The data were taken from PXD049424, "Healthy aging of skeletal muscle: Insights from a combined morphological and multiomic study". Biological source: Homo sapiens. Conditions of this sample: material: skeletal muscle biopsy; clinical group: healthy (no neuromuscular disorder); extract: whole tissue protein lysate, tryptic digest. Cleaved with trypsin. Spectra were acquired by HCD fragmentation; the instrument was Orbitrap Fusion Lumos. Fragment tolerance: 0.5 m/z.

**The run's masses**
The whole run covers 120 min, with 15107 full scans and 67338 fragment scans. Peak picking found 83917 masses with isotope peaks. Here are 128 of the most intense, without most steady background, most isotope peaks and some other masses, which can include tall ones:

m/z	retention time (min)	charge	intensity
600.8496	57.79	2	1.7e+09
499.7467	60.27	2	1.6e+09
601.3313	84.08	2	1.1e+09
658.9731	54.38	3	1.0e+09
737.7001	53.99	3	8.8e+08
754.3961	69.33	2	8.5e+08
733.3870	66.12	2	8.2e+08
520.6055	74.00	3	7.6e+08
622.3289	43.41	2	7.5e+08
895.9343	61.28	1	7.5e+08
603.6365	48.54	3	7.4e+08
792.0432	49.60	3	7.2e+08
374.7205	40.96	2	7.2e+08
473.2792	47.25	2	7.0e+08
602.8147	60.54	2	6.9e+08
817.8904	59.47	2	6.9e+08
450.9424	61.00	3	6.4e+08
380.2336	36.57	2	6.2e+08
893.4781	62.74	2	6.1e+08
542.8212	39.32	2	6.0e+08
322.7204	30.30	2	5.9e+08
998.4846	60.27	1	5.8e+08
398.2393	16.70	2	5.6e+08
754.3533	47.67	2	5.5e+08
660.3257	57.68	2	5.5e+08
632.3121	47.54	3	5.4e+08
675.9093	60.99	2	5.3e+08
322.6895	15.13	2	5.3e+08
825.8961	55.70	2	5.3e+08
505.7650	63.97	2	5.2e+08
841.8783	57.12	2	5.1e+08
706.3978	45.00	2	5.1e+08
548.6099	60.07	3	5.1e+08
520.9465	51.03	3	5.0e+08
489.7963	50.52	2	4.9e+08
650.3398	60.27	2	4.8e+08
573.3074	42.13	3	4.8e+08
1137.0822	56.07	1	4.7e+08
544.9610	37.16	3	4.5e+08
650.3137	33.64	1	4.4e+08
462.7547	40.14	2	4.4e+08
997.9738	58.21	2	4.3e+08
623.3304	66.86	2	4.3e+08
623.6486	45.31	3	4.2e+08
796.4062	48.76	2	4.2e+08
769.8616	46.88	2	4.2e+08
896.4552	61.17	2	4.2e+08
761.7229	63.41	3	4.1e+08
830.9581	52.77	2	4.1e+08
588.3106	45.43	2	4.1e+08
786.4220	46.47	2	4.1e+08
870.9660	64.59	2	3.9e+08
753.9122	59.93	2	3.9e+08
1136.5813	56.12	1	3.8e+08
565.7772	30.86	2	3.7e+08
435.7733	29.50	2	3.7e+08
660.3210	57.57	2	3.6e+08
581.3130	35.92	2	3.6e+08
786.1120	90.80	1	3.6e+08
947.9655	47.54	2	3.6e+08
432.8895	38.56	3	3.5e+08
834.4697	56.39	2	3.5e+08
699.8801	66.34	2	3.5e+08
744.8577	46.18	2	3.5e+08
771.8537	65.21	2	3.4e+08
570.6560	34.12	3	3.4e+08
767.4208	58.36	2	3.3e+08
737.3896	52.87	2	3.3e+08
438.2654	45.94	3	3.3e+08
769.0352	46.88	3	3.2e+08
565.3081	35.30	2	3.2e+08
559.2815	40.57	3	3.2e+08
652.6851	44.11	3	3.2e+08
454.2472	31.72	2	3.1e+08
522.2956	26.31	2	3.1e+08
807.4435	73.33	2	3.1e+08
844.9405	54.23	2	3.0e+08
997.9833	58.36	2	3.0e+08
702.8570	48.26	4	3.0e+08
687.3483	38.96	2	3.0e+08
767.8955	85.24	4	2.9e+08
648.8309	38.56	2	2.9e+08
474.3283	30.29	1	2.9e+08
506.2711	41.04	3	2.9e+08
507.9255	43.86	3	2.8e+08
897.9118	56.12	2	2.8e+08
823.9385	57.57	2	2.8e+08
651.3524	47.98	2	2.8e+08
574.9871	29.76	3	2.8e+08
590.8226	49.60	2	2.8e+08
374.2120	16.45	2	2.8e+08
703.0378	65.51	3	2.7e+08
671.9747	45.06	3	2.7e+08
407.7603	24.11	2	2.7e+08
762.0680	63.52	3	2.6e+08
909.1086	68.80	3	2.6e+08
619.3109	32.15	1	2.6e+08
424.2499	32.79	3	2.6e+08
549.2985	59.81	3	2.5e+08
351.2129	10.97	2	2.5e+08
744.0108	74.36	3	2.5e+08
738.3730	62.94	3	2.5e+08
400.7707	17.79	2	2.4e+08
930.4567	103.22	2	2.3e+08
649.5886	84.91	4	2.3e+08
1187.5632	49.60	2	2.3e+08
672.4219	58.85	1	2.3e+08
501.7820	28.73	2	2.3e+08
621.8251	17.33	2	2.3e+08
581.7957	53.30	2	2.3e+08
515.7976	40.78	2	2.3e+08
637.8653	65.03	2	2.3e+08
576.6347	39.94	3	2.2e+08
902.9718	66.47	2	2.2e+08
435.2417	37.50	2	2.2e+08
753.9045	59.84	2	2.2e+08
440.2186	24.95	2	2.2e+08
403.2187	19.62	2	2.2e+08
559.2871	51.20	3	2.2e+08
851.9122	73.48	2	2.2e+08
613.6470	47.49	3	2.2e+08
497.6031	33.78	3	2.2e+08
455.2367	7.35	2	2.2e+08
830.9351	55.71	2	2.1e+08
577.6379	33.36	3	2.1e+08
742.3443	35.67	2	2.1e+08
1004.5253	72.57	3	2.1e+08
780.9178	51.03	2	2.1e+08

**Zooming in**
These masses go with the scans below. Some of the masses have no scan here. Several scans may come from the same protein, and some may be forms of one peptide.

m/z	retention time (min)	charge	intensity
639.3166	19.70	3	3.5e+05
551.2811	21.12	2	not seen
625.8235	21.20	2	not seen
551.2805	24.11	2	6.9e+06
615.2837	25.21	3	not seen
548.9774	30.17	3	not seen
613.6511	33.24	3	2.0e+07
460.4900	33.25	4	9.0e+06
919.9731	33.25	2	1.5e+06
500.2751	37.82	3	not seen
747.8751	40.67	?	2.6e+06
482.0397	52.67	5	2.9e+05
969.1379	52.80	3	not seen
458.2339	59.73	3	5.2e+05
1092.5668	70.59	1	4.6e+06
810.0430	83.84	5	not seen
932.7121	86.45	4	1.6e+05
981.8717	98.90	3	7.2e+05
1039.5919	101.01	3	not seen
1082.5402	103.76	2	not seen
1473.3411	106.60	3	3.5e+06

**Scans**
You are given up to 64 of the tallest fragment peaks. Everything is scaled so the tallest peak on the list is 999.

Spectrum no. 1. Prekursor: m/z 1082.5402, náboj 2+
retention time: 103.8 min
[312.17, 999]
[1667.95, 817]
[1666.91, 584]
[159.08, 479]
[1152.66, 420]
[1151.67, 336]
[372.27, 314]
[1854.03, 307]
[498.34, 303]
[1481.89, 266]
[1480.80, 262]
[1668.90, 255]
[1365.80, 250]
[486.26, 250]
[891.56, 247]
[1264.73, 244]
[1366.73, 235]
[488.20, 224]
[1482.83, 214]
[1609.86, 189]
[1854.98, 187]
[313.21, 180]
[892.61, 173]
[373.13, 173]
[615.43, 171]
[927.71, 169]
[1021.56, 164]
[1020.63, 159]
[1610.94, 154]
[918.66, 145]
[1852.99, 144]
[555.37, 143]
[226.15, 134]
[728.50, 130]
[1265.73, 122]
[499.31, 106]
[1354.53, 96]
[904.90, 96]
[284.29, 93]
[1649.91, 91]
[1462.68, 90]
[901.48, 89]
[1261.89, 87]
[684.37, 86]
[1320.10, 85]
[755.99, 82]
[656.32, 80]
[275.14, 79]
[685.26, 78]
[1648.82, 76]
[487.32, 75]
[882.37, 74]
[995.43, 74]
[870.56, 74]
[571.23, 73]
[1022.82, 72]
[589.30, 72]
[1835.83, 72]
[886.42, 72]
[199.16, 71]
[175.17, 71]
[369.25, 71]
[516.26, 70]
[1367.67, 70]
Call: (+27.99)-GIIWGEDTLMEYLENPKK
Certainty: 90%
Source protein: Cytochrome c (CYCS, P99999)
Fragment annotation:
159.08: imm. W
199.16: b2
275.14: y2
284.29: a3
312.17: b3
372.27: y3
486.26: y4
487.32: y4 isotope
498.34: b4
499.31: b4 isotope
555.37: b5
615.43: y5
656.32: a6
684.37: b6
728.50: y6
882.37: b8-H2O
891.56: y7
892.61: y7 isotope
995.43: b9-H2O
1020.63: y8
1151.67: y9
1264.73: y10
1265.73: y10 isotope
1365.80: y11
1366.73: y11 isotope
1480.80: y12
1481.89: y12 isotope
1609.86: y13
1610.94: y13 isotope
1648.82: y14-H2O
1649.91: y14-NH3
1666.91: y14
1835.83: y15-NH3
1852.99: y15

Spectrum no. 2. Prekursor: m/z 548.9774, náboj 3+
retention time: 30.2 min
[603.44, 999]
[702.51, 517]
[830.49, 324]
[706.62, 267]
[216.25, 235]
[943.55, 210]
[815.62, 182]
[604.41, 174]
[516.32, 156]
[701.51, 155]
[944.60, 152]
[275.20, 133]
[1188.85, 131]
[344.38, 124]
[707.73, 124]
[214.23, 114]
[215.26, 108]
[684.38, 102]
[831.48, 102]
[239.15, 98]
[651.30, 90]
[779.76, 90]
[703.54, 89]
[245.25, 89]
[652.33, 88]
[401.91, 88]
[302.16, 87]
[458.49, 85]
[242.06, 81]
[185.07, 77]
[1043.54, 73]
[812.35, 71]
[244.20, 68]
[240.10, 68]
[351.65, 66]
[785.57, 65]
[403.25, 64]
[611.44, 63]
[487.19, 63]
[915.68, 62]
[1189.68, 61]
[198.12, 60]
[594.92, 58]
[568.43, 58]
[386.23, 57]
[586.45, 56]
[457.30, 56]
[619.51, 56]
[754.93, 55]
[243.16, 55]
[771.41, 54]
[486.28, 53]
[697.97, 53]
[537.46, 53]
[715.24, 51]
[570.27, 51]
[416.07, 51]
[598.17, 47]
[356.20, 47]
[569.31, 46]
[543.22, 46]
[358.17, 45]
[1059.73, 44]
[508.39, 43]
Call: SKQLEDELVSLQKK
Certainty: 99%
Source protein: Tropomyosin alpha-1 chain (TPM1, P09493)
Fragment annotation:
198.12: b2-H2O
216.25: b2
275.20: y2
344.38: b3
403.25: y3
457.30: b4
516.32: y4
568.43: b5-H2O
594.92: y10²⁺
603.44: y5
604.41: y5 isotope
651.30: y11²⁺
684.38: b6-NH3
701.51: b6
702.51: y6
703.54: y6 isotope
706.62: y12-H2O²⁺
779.76: y13²⁺
815.62: y7
830.49: b7
831.48: b7 isotope
943.55: b8
1059.73: y9
1188.85: y10
1189.68: y10 isotope

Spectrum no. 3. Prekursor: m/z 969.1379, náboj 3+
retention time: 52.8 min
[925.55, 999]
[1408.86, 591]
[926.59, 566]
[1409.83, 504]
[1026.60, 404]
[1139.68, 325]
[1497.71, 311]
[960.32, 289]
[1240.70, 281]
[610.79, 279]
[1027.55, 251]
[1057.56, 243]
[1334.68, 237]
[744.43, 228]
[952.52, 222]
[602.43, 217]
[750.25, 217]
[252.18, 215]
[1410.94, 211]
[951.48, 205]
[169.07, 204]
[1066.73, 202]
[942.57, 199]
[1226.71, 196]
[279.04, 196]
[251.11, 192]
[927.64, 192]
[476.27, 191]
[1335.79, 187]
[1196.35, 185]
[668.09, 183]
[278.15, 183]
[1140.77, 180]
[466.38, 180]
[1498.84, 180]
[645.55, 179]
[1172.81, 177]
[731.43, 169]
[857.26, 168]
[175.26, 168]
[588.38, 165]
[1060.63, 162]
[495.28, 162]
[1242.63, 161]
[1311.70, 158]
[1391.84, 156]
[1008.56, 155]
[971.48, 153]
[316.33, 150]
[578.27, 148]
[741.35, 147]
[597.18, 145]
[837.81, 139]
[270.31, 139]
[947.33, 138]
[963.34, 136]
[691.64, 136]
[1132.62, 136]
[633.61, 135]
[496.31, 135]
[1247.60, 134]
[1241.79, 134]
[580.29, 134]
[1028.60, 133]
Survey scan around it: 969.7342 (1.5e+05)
Call: ADYKHDIVDYNYPATLTPSYQTAMK
Certainty: 90%
Source protein: Nebulin-related-anchoring protein (NRAP, Q86VF7)
Fragment annotation:
169.07: b2-H2O
175.26: y3²⁺
278.15: y2
578.27: y5
610.79: b10²⁺
668.09: b11²⁺
741.35: y6
925.55: y8
926.59: y8 isotope
942.57: b8
963.34: precursor-H2O³⁺
1008.56: y9-H2O
1026.60: y9
1027.55: y9 isotope
1057.56: b9
1139.68: y10
1140.77: y10 isotope
1240.70: y11
1241.79: y11 isotope
1311.70: y12
1334.68: b11
1335.79: b11 isotope
1408.86: y13
1409.83: y13 isotope
1497.71: b12
1498.84: b12 isotope

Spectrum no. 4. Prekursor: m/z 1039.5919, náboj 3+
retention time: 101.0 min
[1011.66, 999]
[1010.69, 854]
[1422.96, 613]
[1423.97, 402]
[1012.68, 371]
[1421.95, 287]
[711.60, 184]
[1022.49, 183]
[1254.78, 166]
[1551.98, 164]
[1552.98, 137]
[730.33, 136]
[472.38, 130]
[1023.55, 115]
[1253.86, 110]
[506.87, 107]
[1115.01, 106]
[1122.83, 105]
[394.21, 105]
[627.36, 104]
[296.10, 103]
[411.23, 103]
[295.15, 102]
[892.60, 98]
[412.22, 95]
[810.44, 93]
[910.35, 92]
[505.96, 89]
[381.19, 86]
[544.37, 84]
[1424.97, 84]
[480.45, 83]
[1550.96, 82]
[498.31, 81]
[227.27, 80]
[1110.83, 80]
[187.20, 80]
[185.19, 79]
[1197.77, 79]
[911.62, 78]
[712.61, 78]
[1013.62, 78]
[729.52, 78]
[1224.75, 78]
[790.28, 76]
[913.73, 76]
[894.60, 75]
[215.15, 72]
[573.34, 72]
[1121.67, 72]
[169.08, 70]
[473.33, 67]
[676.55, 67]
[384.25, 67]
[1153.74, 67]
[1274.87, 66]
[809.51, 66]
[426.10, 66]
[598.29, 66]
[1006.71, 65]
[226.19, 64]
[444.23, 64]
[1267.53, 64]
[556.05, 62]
Call: VLGSSVPLEASVLVTIEPAGSVPALGVTPTVR isolated at M+1
Certainty: 25%
Source protein: Basement membrane-specific heparan sulfate proteoglycan core protein (HSPG2, P98160), if the peptide is right
Fragment annotation:
185.19: a2
444.23: b5
472.38: y4
505.96: y10²⁺
573.34: y5
627.36: y13²⁺ or b13²⁺
711.60: y15²⁺ or y7-H2O
729.52: y7
913.73: y9
1010.69: y10
1121.67: b12-H2O
1224.75: a13
1253.86: y13
1421.95: y15
1550.96: y16

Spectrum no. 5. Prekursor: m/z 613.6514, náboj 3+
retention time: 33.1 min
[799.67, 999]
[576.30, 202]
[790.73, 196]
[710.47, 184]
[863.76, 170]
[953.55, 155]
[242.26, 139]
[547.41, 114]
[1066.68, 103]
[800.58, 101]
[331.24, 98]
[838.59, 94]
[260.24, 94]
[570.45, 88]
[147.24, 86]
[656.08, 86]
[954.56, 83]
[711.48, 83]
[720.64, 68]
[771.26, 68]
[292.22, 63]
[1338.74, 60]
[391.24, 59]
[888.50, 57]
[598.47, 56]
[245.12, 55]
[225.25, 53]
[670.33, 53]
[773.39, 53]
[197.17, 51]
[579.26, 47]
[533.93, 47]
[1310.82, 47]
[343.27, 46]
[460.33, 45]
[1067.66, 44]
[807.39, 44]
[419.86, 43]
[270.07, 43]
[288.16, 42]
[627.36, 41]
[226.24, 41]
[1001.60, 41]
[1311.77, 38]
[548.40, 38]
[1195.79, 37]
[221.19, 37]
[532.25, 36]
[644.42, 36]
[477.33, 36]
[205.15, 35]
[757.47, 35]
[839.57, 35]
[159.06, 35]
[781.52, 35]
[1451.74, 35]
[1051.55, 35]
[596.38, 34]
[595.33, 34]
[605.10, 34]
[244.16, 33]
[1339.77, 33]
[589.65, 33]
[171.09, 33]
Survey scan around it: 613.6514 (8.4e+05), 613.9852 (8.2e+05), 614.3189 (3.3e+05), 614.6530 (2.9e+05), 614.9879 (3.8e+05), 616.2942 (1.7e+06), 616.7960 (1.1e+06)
Call: LKGTEDELDKYSEALK
Certainty: 99%
Source protein: Tropomyosin alpha-1 chain (TPM1, P09493) (or a close relative)
Fragment annotation:
147.24: y1
225.25: b2-NH3
242.26: b2
260.24: y2
331.24: y3
419.86: y7²⁺
460.33: y4
477.33: y8²⁺
533.93: y9²⁺
547.41: y5
548.40: y5 isotope
576.30: y15³⁺
598.47: y10²⁺
627.36: b6-NH3
644.42: b6
656.08: y11²⁺
710.47: y6
711.48: y6 isotope
720.64: y12²⁺
773.39: b7
781.52: b14-H2O²⁺
790.73: b14²⁺ or y14-H2O²⁺
799.67: y14²⁺
838.59: y7
839.57: y7 isotope
863.76: y15²⁺
953.55: y8
954.56: y8 isotope
1001.60: b9
1066.68: y9
1067.66: y9 isotope
1195.79: y10
1310.82: y11
1311.77: y11 isotope

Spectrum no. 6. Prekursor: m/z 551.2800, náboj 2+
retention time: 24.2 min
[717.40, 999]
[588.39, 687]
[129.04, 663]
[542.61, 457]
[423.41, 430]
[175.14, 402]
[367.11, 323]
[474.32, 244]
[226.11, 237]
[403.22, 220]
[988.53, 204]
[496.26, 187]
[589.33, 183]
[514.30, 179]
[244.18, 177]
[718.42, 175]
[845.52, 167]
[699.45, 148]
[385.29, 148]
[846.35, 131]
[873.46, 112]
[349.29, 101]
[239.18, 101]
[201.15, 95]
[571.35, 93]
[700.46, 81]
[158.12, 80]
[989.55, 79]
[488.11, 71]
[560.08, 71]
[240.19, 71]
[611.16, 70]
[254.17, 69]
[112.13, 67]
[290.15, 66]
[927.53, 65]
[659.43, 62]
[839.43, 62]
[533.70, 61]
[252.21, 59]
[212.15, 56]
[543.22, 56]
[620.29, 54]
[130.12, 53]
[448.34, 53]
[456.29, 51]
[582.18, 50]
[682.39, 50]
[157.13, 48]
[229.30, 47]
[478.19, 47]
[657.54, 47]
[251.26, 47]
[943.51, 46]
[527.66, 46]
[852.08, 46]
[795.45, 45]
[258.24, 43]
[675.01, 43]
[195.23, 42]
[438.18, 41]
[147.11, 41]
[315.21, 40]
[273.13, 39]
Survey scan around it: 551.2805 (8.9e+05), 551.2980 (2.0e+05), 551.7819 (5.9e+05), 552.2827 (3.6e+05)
Call: (+27.99)-LDKENAIDR
Certainty: 90%
Source protein: Tropomyosin alpha-1 chain (TPM1, P09493) (or a close relative)
Fragment annotation:
157.13: y1-H2O
158.12: y1-NH3
175.14: y1
239.18: b2-H2O
273.13: y2-NH3
290.15: y2
367.11: b3-H2O
385.29: b3
403.22: y3
423.41: y7²⁺
456.29: y4-H2O
474.32: y4
496.26: b4-H2O
514.30: b4
542.61: precursor-H2O²⁺
571.35: y5-NH3
588.39: y5
589.33: y5 isotope
682.39: b6-NH3
699.45: b6
700.46: b6 isotope
717.40: y6
718.42: y6 isotope
795.45: b7-NH3
845.52: y7
927.53: b8
943.51: y8-NH3

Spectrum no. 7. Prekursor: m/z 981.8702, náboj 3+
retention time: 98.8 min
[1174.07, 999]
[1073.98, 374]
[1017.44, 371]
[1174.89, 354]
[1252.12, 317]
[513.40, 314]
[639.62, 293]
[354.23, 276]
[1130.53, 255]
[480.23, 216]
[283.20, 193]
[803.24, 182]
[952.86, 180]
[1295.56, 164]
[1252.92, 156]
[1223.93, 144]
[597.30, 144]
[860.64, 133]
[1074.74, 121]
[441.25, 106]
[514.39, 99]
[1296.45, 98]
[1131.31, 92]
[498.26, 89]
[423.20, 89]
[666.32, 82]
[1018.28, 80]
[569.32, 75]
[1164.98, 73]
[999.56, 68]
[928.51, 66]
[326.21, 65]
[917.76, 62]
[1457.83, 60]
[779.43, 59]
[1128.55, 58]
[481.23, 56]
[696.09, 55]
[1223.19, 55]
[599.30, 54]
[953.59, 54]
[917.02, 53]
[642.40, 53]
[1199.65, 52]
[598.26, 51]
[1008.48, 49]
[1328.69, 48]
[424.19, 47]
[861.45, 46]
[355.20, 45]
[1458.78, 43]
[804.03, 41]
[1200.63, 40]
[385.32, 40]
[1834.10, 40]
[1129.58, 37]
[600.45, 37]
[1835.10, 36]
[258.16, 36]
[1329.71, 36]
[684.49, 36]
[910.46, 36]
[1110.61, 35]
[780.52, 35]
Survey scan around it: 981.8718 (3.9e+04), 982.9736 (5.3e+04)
Call: EGN(-17.03)ASGVSLLEALDTILPPTRPTDKPLR
Certainty: 45%
Source protein: Elongation factor 1-alpha 2 (EEF1A2, Q05639), if the peptide is right
Fragment annotation:
385.32: y3
513.40: y4
514.39: y4 isotope
639.62: y11²⁺
696.09: y12²⁺
803.24: y14²⁺
860.64: y15²⁺
917.02: y16²⁺
952.86: y17²⁺
1017.44: y18²⁺
1073.98: y19²⁺
1130.53: y20²⁺
1174.07: y21²⁺
1223.19: y22²⁺
1252.12: y23²⁺
1295.56: y24²⁺
1328.69: b26²⁺

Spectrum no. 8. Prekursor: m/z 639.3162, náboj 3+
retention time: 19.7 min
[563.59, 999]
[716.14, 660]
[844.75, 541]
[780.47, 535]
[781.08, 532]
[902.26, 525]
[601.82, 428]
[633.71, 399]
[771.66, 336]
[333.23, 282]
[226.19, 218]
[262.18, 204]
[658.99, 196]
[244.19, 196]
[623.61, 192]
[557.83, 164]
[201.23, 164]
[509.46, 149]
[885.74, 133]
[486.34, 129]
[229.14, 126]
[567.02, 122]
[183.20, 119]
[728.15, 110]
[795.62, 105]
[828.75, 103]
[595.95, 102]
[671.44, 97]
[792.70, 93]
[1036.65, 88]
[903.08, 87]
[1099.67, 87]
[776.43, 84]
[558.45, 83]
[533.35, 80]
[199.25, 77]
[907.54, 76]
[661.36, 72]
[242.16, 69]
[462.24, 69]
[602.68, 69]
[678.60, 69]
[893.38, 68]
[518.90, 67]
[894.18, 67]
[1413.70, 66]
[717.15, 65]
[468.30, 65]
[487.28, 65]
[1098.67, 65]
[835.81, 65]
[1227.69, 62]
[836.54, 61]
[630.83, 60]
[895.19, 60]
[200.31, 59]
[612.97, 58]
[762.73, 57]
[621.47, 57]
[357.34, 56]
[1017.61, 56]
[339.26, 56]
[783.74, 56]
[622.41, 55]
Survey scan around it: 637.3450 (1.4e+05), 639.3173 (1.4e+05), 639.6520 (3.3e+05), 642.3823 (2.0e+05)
Call: LDKENAIDRAEQAEADK
Certainty: 50%
Other candidates: LDKENALDRAEQAEADK, probability 50%
Leucine and isoleucine cannot be told apart here.
Source protein: Tropomyosin alpha-1 chain (TPM1, P09493) (or a close relative)
Fragment annotation, taking the likeliest candidate:
201.23: a2
229.14: b2
262.18: y2
333.23: y3
339.26: b3-H2O
357.34: b3
462.24: y4
468.30: b4-H2O
486.34: b4
509.46: y9²⁺
533.35: y5
563.59: y15³⁺ or b10²⁺
567.02: y10²⁺
601.82: y16³⁺
623.61: y11²⁺
633.71: precursor-H2O³⁺
658.99: y12²⁺
661.36: y6
671.44: b6
716.14: y13²⁺
728.15: b13²⁺
771.66: y14-H2O²⁺
780.47: y14²⁺
792.70: b14²⁺
844.75: y15²⁺
885.74: b16²⁺
902.26: y16²⁺
1017.61: y9
1413.70: y13-NH3

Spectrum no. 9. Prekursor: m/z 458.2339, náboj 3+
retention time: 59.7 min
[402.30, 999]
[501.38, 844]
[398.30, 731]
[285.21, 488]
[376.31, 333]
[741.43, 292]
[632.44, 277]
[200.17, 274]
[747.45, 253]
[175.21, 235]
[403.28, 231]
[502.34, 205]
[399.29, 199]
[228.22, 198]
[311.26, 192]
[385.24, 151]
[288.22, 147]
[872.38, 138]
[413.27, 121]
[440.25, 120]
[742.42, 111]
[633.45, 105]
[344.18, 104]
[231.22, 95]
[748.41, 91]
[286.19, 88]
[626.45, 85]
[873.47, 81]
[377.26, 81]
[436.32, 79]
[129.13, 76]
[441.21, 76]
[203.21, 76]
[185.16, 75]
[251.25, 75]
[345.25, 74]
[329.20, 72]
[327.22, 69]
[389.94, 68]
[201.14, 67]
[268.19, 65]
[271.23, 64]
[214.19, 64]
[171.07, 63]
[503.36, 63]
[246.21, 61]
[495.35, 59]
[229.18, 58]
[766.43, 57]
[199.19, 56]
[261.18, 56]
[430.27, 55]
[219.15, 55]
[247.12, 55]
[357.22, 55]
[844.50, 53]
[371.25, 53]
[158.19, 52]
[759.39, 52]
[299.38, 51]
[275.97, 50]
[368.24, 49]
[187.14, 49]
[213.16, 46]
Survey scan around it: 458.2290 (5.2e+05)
Call: FHLPMDMVNIR
Certainty: 99%
Source protein: Nebulin-related-anchoring protein (NRAP, Q86VF7)
Fragment annotation:
158.19: y1-NH3
175.21: y1
251.25: y4²⁺
271.23: y2-NH3
285.21: b2
288.22: y2
371.25: b6²⁺
385.24: y3-NH3
398.30: b3
399.29: b3 isotope
402.30: y3
403.28: y3 isotope
495.35: b4
501.38: y4
502.34: y4 isotope
626.45: b5
632.44: y5
633.45: y5 isotope
741.43: b6
742.42: b6 isotope
747.45: y6
748.41: y6 isotope
872.38: b7
873.47: b7 isotope

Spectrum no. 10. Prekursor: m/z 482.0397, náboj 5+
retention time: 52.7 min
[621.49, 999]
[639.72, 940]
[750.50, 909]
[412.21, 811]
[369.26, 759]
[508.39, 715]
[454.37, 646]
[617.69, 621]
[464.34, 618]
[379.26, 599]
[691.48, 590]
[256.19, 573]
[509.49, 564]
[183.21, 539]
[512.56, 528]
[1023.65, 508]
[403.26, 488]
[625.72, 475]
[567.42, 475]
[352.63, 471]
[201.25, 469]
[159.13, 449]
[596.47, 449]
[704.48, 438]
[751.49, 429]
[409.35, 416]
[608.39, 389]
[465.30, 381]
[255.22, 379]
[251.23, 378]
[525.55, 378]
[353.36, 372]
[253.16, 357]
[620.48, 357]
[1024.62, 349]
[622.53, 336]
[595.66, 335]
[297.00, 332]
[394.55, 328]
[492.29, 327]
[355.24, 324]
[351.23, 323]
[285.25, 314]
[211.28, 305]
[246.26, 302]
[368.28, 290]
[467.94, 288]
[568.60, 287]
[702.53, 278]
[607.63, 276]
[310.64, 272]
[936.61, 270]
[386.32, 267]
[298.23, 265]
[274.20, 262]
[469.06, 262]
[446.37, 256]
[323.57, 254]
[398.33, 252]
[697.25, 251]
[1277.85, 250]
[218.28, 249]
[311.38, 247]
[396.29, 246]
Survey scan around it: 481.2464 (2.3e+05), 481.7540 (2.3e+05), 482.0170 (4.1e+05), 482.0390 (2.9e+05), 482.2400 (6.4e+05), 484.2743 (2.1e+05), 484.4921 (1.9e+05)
Call: GATSSQAQ(+0.98)FHLPMDMVHLVHAK
Certainty: 35%
Other candidates: GATSSQ(+0.98)AQFHLPMDMVHLVHAK, probability 30%; GATSSQAQFHLPMDMVHLVHAK isolated at M+1, probability 20%
Source protein: Nebulin-related-anchoring protein (NRAP, Q86VF7)
Fragment annotation, taking the likeliest candidate:
218.28: y2
355.24: y3
386.32: b5-H2O
454.37: y4
467.94: y8²⁺
567.42: y5
639.72: y11²⁺
704.48: y6
1277.85: y11

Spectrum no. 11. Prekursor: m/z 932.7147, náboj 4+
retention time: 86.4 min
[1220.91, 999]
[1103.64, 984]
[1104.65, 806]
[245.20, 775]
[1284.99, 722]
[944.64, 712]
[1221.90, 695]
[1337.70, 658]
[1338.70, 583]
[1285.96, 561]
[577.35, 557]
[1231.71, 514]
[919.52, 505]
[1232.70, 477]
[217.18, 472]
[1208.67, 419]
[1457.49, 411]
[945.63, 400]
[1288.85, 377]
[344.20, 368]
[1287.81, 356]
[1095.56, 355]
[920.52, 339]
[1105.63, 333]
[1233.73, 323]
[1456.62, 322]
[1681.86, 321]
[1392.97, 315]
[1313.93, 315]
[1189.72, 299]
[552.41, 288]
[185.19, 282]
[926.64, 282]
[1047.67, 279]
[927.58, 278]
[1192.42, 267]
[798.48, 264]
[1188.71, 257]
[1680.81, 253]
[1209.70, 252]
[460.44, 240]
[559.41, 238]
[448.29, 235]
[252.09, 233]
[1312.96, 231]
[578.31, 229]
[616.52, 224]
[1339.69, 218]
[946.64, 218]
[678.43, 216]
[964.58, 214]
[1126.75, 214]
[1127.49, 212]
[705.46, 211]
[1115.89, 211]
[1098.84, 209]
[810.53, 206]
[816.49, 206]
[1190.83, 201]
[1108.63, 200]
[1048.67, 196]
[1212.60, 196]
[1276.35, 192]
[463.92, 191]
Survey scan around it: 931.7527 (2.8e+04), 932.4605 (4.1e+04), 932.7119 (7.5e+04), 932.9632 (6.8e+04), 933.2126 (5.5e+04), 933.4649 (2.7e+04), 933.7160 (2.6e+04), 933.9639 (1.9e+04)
Call: KIGYNPATVPFVPISGWHGDN(+0.98)MLEPSPNMPWFK
Certainty: 55%
Other candidates: KIGYNPATVPFVPISGWHGDNMLEPSPNMPWFK isolated at M+1, probability 25%
Either deamidation, or the instrument picked a heavier isotope.
Source protein: Elongation factor 1-alpha 2 (EEF1A2, Q05639), if the peptide is right
Fragment annotation, taking the likeliest candidate:
460.44: y7²⁺
552.41: y9²⁺
559.41: b5-NH3 or y4-H2O
577.35: y4
578.31: y4 isotope
919.52: y7
920.52: y7 isotope
926.64: b9-H2O
944.64: b9
945.63: b9 isotope
1103.64: y9
1104.65: y9 isotope
1115.89: y19²⁺
1126.75: b21²⁺
1188.71: b11
1192.42: b22²⁺
1220.91: y21²⁺
1232.70: y10
1233.73: y10 isotope
1287.81: b12
1392.97: y24²⁺

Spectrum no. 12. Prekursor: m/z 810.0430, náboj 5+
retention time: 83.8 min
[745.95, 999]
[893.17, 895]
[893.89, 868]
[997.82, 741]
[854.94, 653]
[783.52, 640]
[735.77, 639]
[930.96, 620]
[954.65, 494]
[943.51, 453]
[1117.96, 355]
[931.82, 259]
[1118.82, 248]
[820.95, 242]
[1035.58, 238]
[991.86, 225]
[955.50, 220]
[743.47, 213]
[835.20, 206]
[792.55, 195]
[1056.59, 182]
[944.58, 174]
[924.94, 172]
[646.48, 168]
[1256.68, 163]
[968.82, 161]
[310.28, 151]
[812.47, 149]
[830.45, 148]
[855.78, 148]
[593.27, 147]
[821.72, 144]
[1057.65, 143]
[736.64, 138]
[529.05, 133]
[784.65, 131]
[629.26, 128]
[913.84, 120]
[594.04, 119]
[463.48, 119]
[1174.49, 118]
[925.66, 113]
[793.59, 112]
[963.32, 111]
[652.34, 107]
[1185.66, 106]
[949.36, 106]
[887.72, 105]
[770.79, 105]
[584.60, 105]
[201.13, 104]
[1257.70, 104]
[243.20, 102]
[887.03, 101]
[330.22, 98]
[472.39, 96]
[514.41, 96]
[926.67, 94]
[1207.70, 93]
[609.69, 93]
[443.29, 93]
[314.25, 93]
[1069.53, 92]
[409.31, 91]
Call: KEGNASGVSLLEALDTILPPTRPTDKPLR(+0.98)LPLQDVYK
Certainty: 10%
Other candidates: KEGNASGVSLLEALDTILPPTRPTDKPLRLPLQ(+0.98)DVYK, probability 10%; KEGNASGVSLLEALDTILPPTR(+0.98)PTDKPLRLPLQDVYK, probability 10%; KEGNASGVSLLEALDTILPPTRPTDKPLRLPLQDVYK isolated at M+1, probability 5%
Source protein: Elongation factor 1-alpha 2 (EEF1A2, Q05639), if the peptide is right
Fragment annotation, taking the likeliest candidate:
310.28: y2
409.31: y3
529.05: b11²⁺
593.27: b12²⁺
652.34: y5
743.47: b8
745.95: y19³⁺
783.52: y20³⁺
812.47: b9-H2O
830.45: b9
854.94: y22³⁺
930.96: y24³⁺
943.51: b10
944.58: b10 isotope
954.65: y25³⁺ or b19²⁺
997.82: y26³⁺
1035.58: y27³⁺
1056.59: b11
1057.65: b11 isotope
1069.53: y18²⁺
1117.96: y19²⁺
1185.66: b12
1256.68: b13
1257.70: b13 isotope

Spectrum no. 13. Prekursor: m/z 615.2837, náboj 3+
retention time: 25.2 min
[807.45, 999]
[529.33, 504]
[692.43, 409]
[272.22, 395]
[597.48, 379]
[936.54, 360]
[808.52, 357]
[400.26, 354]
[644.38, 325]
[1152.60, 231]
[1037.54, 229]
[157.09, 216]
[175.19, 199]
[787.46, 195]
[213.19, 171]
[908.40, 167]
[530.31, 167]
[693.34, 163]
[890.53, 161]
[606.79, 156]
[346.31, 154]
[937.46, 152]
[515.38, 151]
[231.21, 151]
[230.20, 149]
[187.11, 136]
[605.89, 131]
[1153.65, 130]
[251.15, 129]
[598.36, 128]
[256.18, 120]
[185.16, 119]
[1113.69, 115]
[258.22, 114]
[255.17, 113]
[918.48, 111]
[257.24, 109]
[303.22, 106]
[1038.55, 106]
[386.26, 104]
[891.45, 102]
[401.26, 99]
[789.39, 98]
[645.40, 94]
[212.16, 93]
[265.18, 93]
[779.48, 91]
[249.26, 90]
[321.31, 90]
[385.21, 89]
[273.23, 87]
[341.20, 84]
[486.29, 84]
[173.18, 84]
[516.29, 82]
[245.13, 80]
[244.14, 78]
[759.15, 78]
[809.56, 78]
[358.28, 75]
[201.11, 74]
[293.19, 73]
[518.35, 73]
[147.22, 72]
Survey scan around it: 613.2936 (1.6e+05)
Call: KSLGEEYTEDYEQPR
Certainty: 99%
Source protein: Nebulin-related-anchoring protein (NRAP, Q86VF7)
Fragment annotation:
175.19: y1
201.11: y3²⁺
255.17: y2-NH3
258.22: b5²⁺
265.18: y4²⁺
272.22: y2
358.28: a4
386.26: b4
400.26: y3
401.26: y3 isotope
515.38: b5
529.33: y4
530.31: y4 isotope
644.38: b6
645.40: b6 isotope
692.43: y5
693.34: y5 isotope
807.45: y6
808.52: y6 isotope
890.53: b8-H2O
891.45: b8-H2O isotope
908.40: b8
918.48: y7-H2O
936.54: y7
937.46: y7 isotope
1037.54: y8 or b9
1152.60: b10
1153.65: b10 isotope

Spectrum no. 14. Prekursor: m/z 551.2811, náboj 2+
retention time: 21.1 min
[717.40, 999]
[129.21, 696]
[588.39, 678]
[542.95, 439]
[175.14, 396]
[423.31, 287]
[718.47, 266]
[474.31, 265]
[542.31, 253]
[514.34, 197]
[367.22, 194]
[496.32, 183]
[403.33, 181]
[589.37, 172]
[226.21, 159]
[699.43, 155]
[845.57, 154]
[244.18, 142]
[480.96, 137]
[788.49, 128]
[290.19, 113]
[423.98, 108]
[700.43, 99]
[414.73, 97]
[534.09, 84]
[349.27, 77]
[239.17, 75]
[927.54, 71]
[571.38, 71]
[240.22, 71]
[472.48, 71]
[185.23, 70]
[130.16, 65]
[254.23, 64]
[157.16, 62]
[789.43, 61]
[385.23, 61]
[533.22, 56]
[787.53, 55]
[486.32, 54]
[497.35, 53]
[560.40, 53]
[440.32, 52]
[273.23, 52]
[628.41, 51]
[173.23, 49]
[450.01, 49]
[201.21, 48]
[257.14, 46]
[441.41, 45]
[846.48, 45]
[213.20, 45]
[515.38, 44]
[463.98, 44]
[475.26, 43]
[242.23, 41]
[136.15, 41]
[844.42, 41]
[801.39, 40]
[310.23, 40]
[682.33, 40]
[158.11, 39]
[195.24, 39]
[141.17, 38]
Call: (+27.99)-LDKENAIDR
Certainty: 45%
Other candidates: (+27.99)-LDKENALDR, probability 45%
Leucine and isoleucine cannot be told apart here.
Source protein: Tropomyosin alpha-1 chain (TPM1, P09493) (or a close relative)
Fragment annotation, taking the likeliest candidate:
157.16: y1-H2O
175.14: y1
239.17: b2-H2O
257.14: b2
273.23: y2-NH3
290.19: y2
367.22: b3-H2O
385.23: b3
403.33: y3
423.31: y7²⁺
474.31: y4
475.26: y4 isotope
480.96: y8²⁺
486.32: a4
496.32: b4-H2O
514.34: b4
515.38: b4 isotope
542.31: precursor-H2O²⁺
571.38: y5-NH3
588.39: y5
589.37: y5 isotope
628.41: b5
682.33: b6-NH3
699.43: b6
717.40: y6
718.47: y6 isotope
845.57: y7
846.48: y7 isotope
927.54: b8

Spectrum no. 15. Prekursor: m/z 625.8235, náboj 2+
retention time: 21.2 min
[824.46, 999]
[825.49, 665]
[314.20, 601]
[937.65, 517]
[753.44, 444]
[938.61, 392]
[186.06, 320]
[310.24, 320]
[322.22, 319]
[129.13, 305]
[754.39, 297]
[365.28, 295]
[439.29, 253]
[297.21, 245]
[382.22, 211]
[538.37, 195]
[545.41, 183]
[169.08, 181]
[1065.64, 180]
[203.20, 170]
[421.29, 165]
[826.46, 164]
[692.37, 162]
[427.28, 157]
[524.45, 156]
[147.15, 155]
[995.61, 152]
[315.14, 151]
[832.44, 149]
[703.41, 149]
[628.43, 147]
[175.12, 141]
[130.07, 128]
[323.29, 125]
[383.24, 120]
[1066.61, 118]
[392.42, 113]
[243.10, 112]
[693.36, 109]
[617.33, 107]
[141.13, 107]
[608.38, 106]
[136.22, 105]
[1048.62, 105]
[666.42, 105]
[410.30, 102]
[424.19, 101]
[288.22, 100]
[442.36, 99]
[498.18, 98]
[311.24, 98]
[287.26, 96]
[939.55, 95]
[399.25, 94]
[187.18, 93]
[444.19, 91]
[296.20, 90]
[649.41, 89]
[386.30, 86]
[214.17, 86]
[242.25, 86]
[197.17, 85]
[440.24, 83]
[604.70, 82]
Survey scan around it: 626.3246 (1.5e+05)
Call: ANQLASQVEYK
Certainty: 99%
Source protein: Nebulin-related-anchoring protein (NRAP, Q86VF7)
Fragment annotation:
129.13: y1-H2O
136.22: imm. Y
147.15: y1
169.08: b2-NH3
186.06: b2
296.20: b3-H2O
297.21: b3-NH3
310.24: y2
314.20: b3
399.25: a4
410.30: b4-NH3
421.29: y3-H2O
427.28: b4
439.29: y3
440.24: y3 isotope
538.37: y4
649.41: y5-NH3
666.42: y5
753.44: y6
824.46: y7
825.49: y7 isotope
937.65: y8
938.61: y8 isotope
1048.62: y9-NH3
1065.64: y9
1066.61: y9 isotope

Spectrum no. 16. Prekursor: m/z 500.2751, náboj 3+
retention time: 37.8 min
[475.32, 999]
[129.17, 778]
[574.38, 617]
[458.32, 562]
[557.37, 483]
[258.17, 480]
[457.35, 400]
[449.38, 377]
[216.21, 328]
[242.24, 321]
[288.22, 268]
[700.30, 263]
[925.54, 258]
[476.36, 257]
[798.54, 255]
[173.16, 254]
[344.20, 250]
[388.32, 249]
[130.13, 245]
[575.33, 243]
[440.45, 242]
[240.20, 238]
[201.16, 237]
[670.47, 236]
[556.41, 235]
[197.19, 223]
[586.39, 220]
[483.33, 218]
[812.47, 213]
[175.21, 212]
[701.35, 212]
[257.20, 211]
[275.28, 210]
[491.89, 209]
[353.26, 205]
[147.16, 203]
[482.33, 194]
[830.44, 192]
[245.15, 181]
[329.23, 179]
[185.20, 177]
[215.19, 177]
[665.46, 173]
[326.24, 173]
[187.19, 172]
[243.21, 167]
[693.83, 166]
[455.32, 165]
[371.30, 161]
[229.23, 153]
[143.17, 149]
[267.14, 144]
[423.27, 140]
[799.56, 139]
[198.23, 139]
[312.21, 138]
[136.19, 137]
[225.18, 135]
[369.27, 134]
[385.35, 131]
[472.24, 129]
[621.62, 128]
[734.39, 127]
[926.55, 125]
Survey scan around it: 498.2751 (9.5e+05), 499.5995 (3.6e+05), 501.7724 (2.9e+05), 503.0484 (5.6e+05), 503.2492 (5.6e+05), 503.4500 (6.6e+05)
Call: SKQLEDE(-18.01)LVSLQK
Certainty: 50%
Other candidates: SKQLED(-18.01)ELVSLQK, probability 30%
Same sequence; the site is what is uncertain.
Source protein: Tropomyosin alpha-1 chain (TPM1, P09493), if the peptide is right
Fragment annotation, taking the likeliest candidate:
129.17: y1-H2O
147.16: y1
216.21: b2
257.20: y2-H2O
258.17: y2-NH3
275.28: y2
326.24: b3-H2O
344.20: b3
371.30: y3-NH3
388.32: y3
457.35: b4 or y8²⁺
458.32: y4-NH3
475.32: y4
476.36: y4 isotope
556.41: b10²⁺ or y5-H2O
557.37: y5-NH3
574.38: y5
575.33: y5 isotope
586.39: b5
798.54: y7
799.56: y7 isotope
812.47: b7
925.54: b8
926.55: b8 isotope

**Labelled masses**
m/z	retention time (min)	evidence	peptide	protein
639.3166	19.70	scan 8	LDKENAIDRAEQAEADK (I or L uncertain)	TPM1 (or a close relative)
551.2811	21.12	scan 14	(+27.99)-LDKENAIDR (I or L uncertain)	TPM1 (or a close relative)
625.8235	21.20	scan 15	ANQLASQVEYK	NRAP
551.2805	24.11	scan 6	(+27.99)-LDKENAIDR	TPM1 (or a close relative)
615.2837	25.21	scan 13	KSLGEEYTEDYEQPR	NRAP
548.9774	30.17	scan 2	SKQLEDELVSLQKK	TPM1
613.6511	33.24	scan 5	LKGTEDELDKYSEALK	TPM1 (or a close relative)
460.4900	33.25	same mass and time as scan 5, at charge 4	LKGTEDELDKYSEALK	TPM1 (or a close relative)
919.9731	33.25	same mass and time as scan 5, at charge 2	LKGTEDELDKYSEALK	TPM1 (or a close relative)
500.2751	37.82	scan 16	SKQLEDE(-18.01)LVSLQK (only a guess)	TPM1, if the peptide is right
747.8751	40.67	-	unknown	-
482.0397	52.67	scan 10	GATSSQAQ(+0.98)FHLPMDMVHLVHAK (modification uncertain)	NRAP
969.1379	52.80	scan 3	ADYKHDIVDYNYPATLTPSYQTAMK	NRAP
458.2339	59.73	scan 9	FHLPMDMVNIR	NRAP
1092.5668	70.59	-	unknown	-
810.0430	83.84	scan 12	KEGNASGVSLLEALDTILPPTRPTDKPLR(+0.98)LPLQDVYK (only a guess)	EEF1A2, if the peptide is right
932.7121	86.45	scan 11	KIGYNPATVPFVPISGWHGDN(+0.98)MLEPSPNMPWFK (uncertain)	EEF1A2, if the peptide is right
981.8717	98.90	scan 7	EGN(-17.03)ASGVSLLEALDTILPPTRPTDKPLR (only a guess)	EEF1A2, if the peptide is right
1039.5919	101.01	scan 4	VLGSSVPLEASVLVTIEPAGSVPALGVTPTVR isolated at M+1 (only a guess)	HSPG2, if the peptide is right
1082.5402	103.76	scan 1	(+27.99)-GIIWGEDTLMEYLENPKK	CYCS
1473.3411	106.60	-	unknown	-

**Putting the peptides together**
- Scans 2, 5, 6, 8 and 14: 4 peptides of Tropomyosin alpha-1 chain (TPM1, P09493). These scans cover residues 13-29 and 36-65 of its 284 residues. 3 of the peptides could also come from a close relative. Scan 16 may belong here too.
- Scans 3, 9, 10, 13 and 15: 5 peptides of Nebulin-related-anchoring protein (NRAP, Q86VF7). These scans cover residues 151-165, 184-194, 446-470, 628-638 and 1349-1370 of its 1730 residues.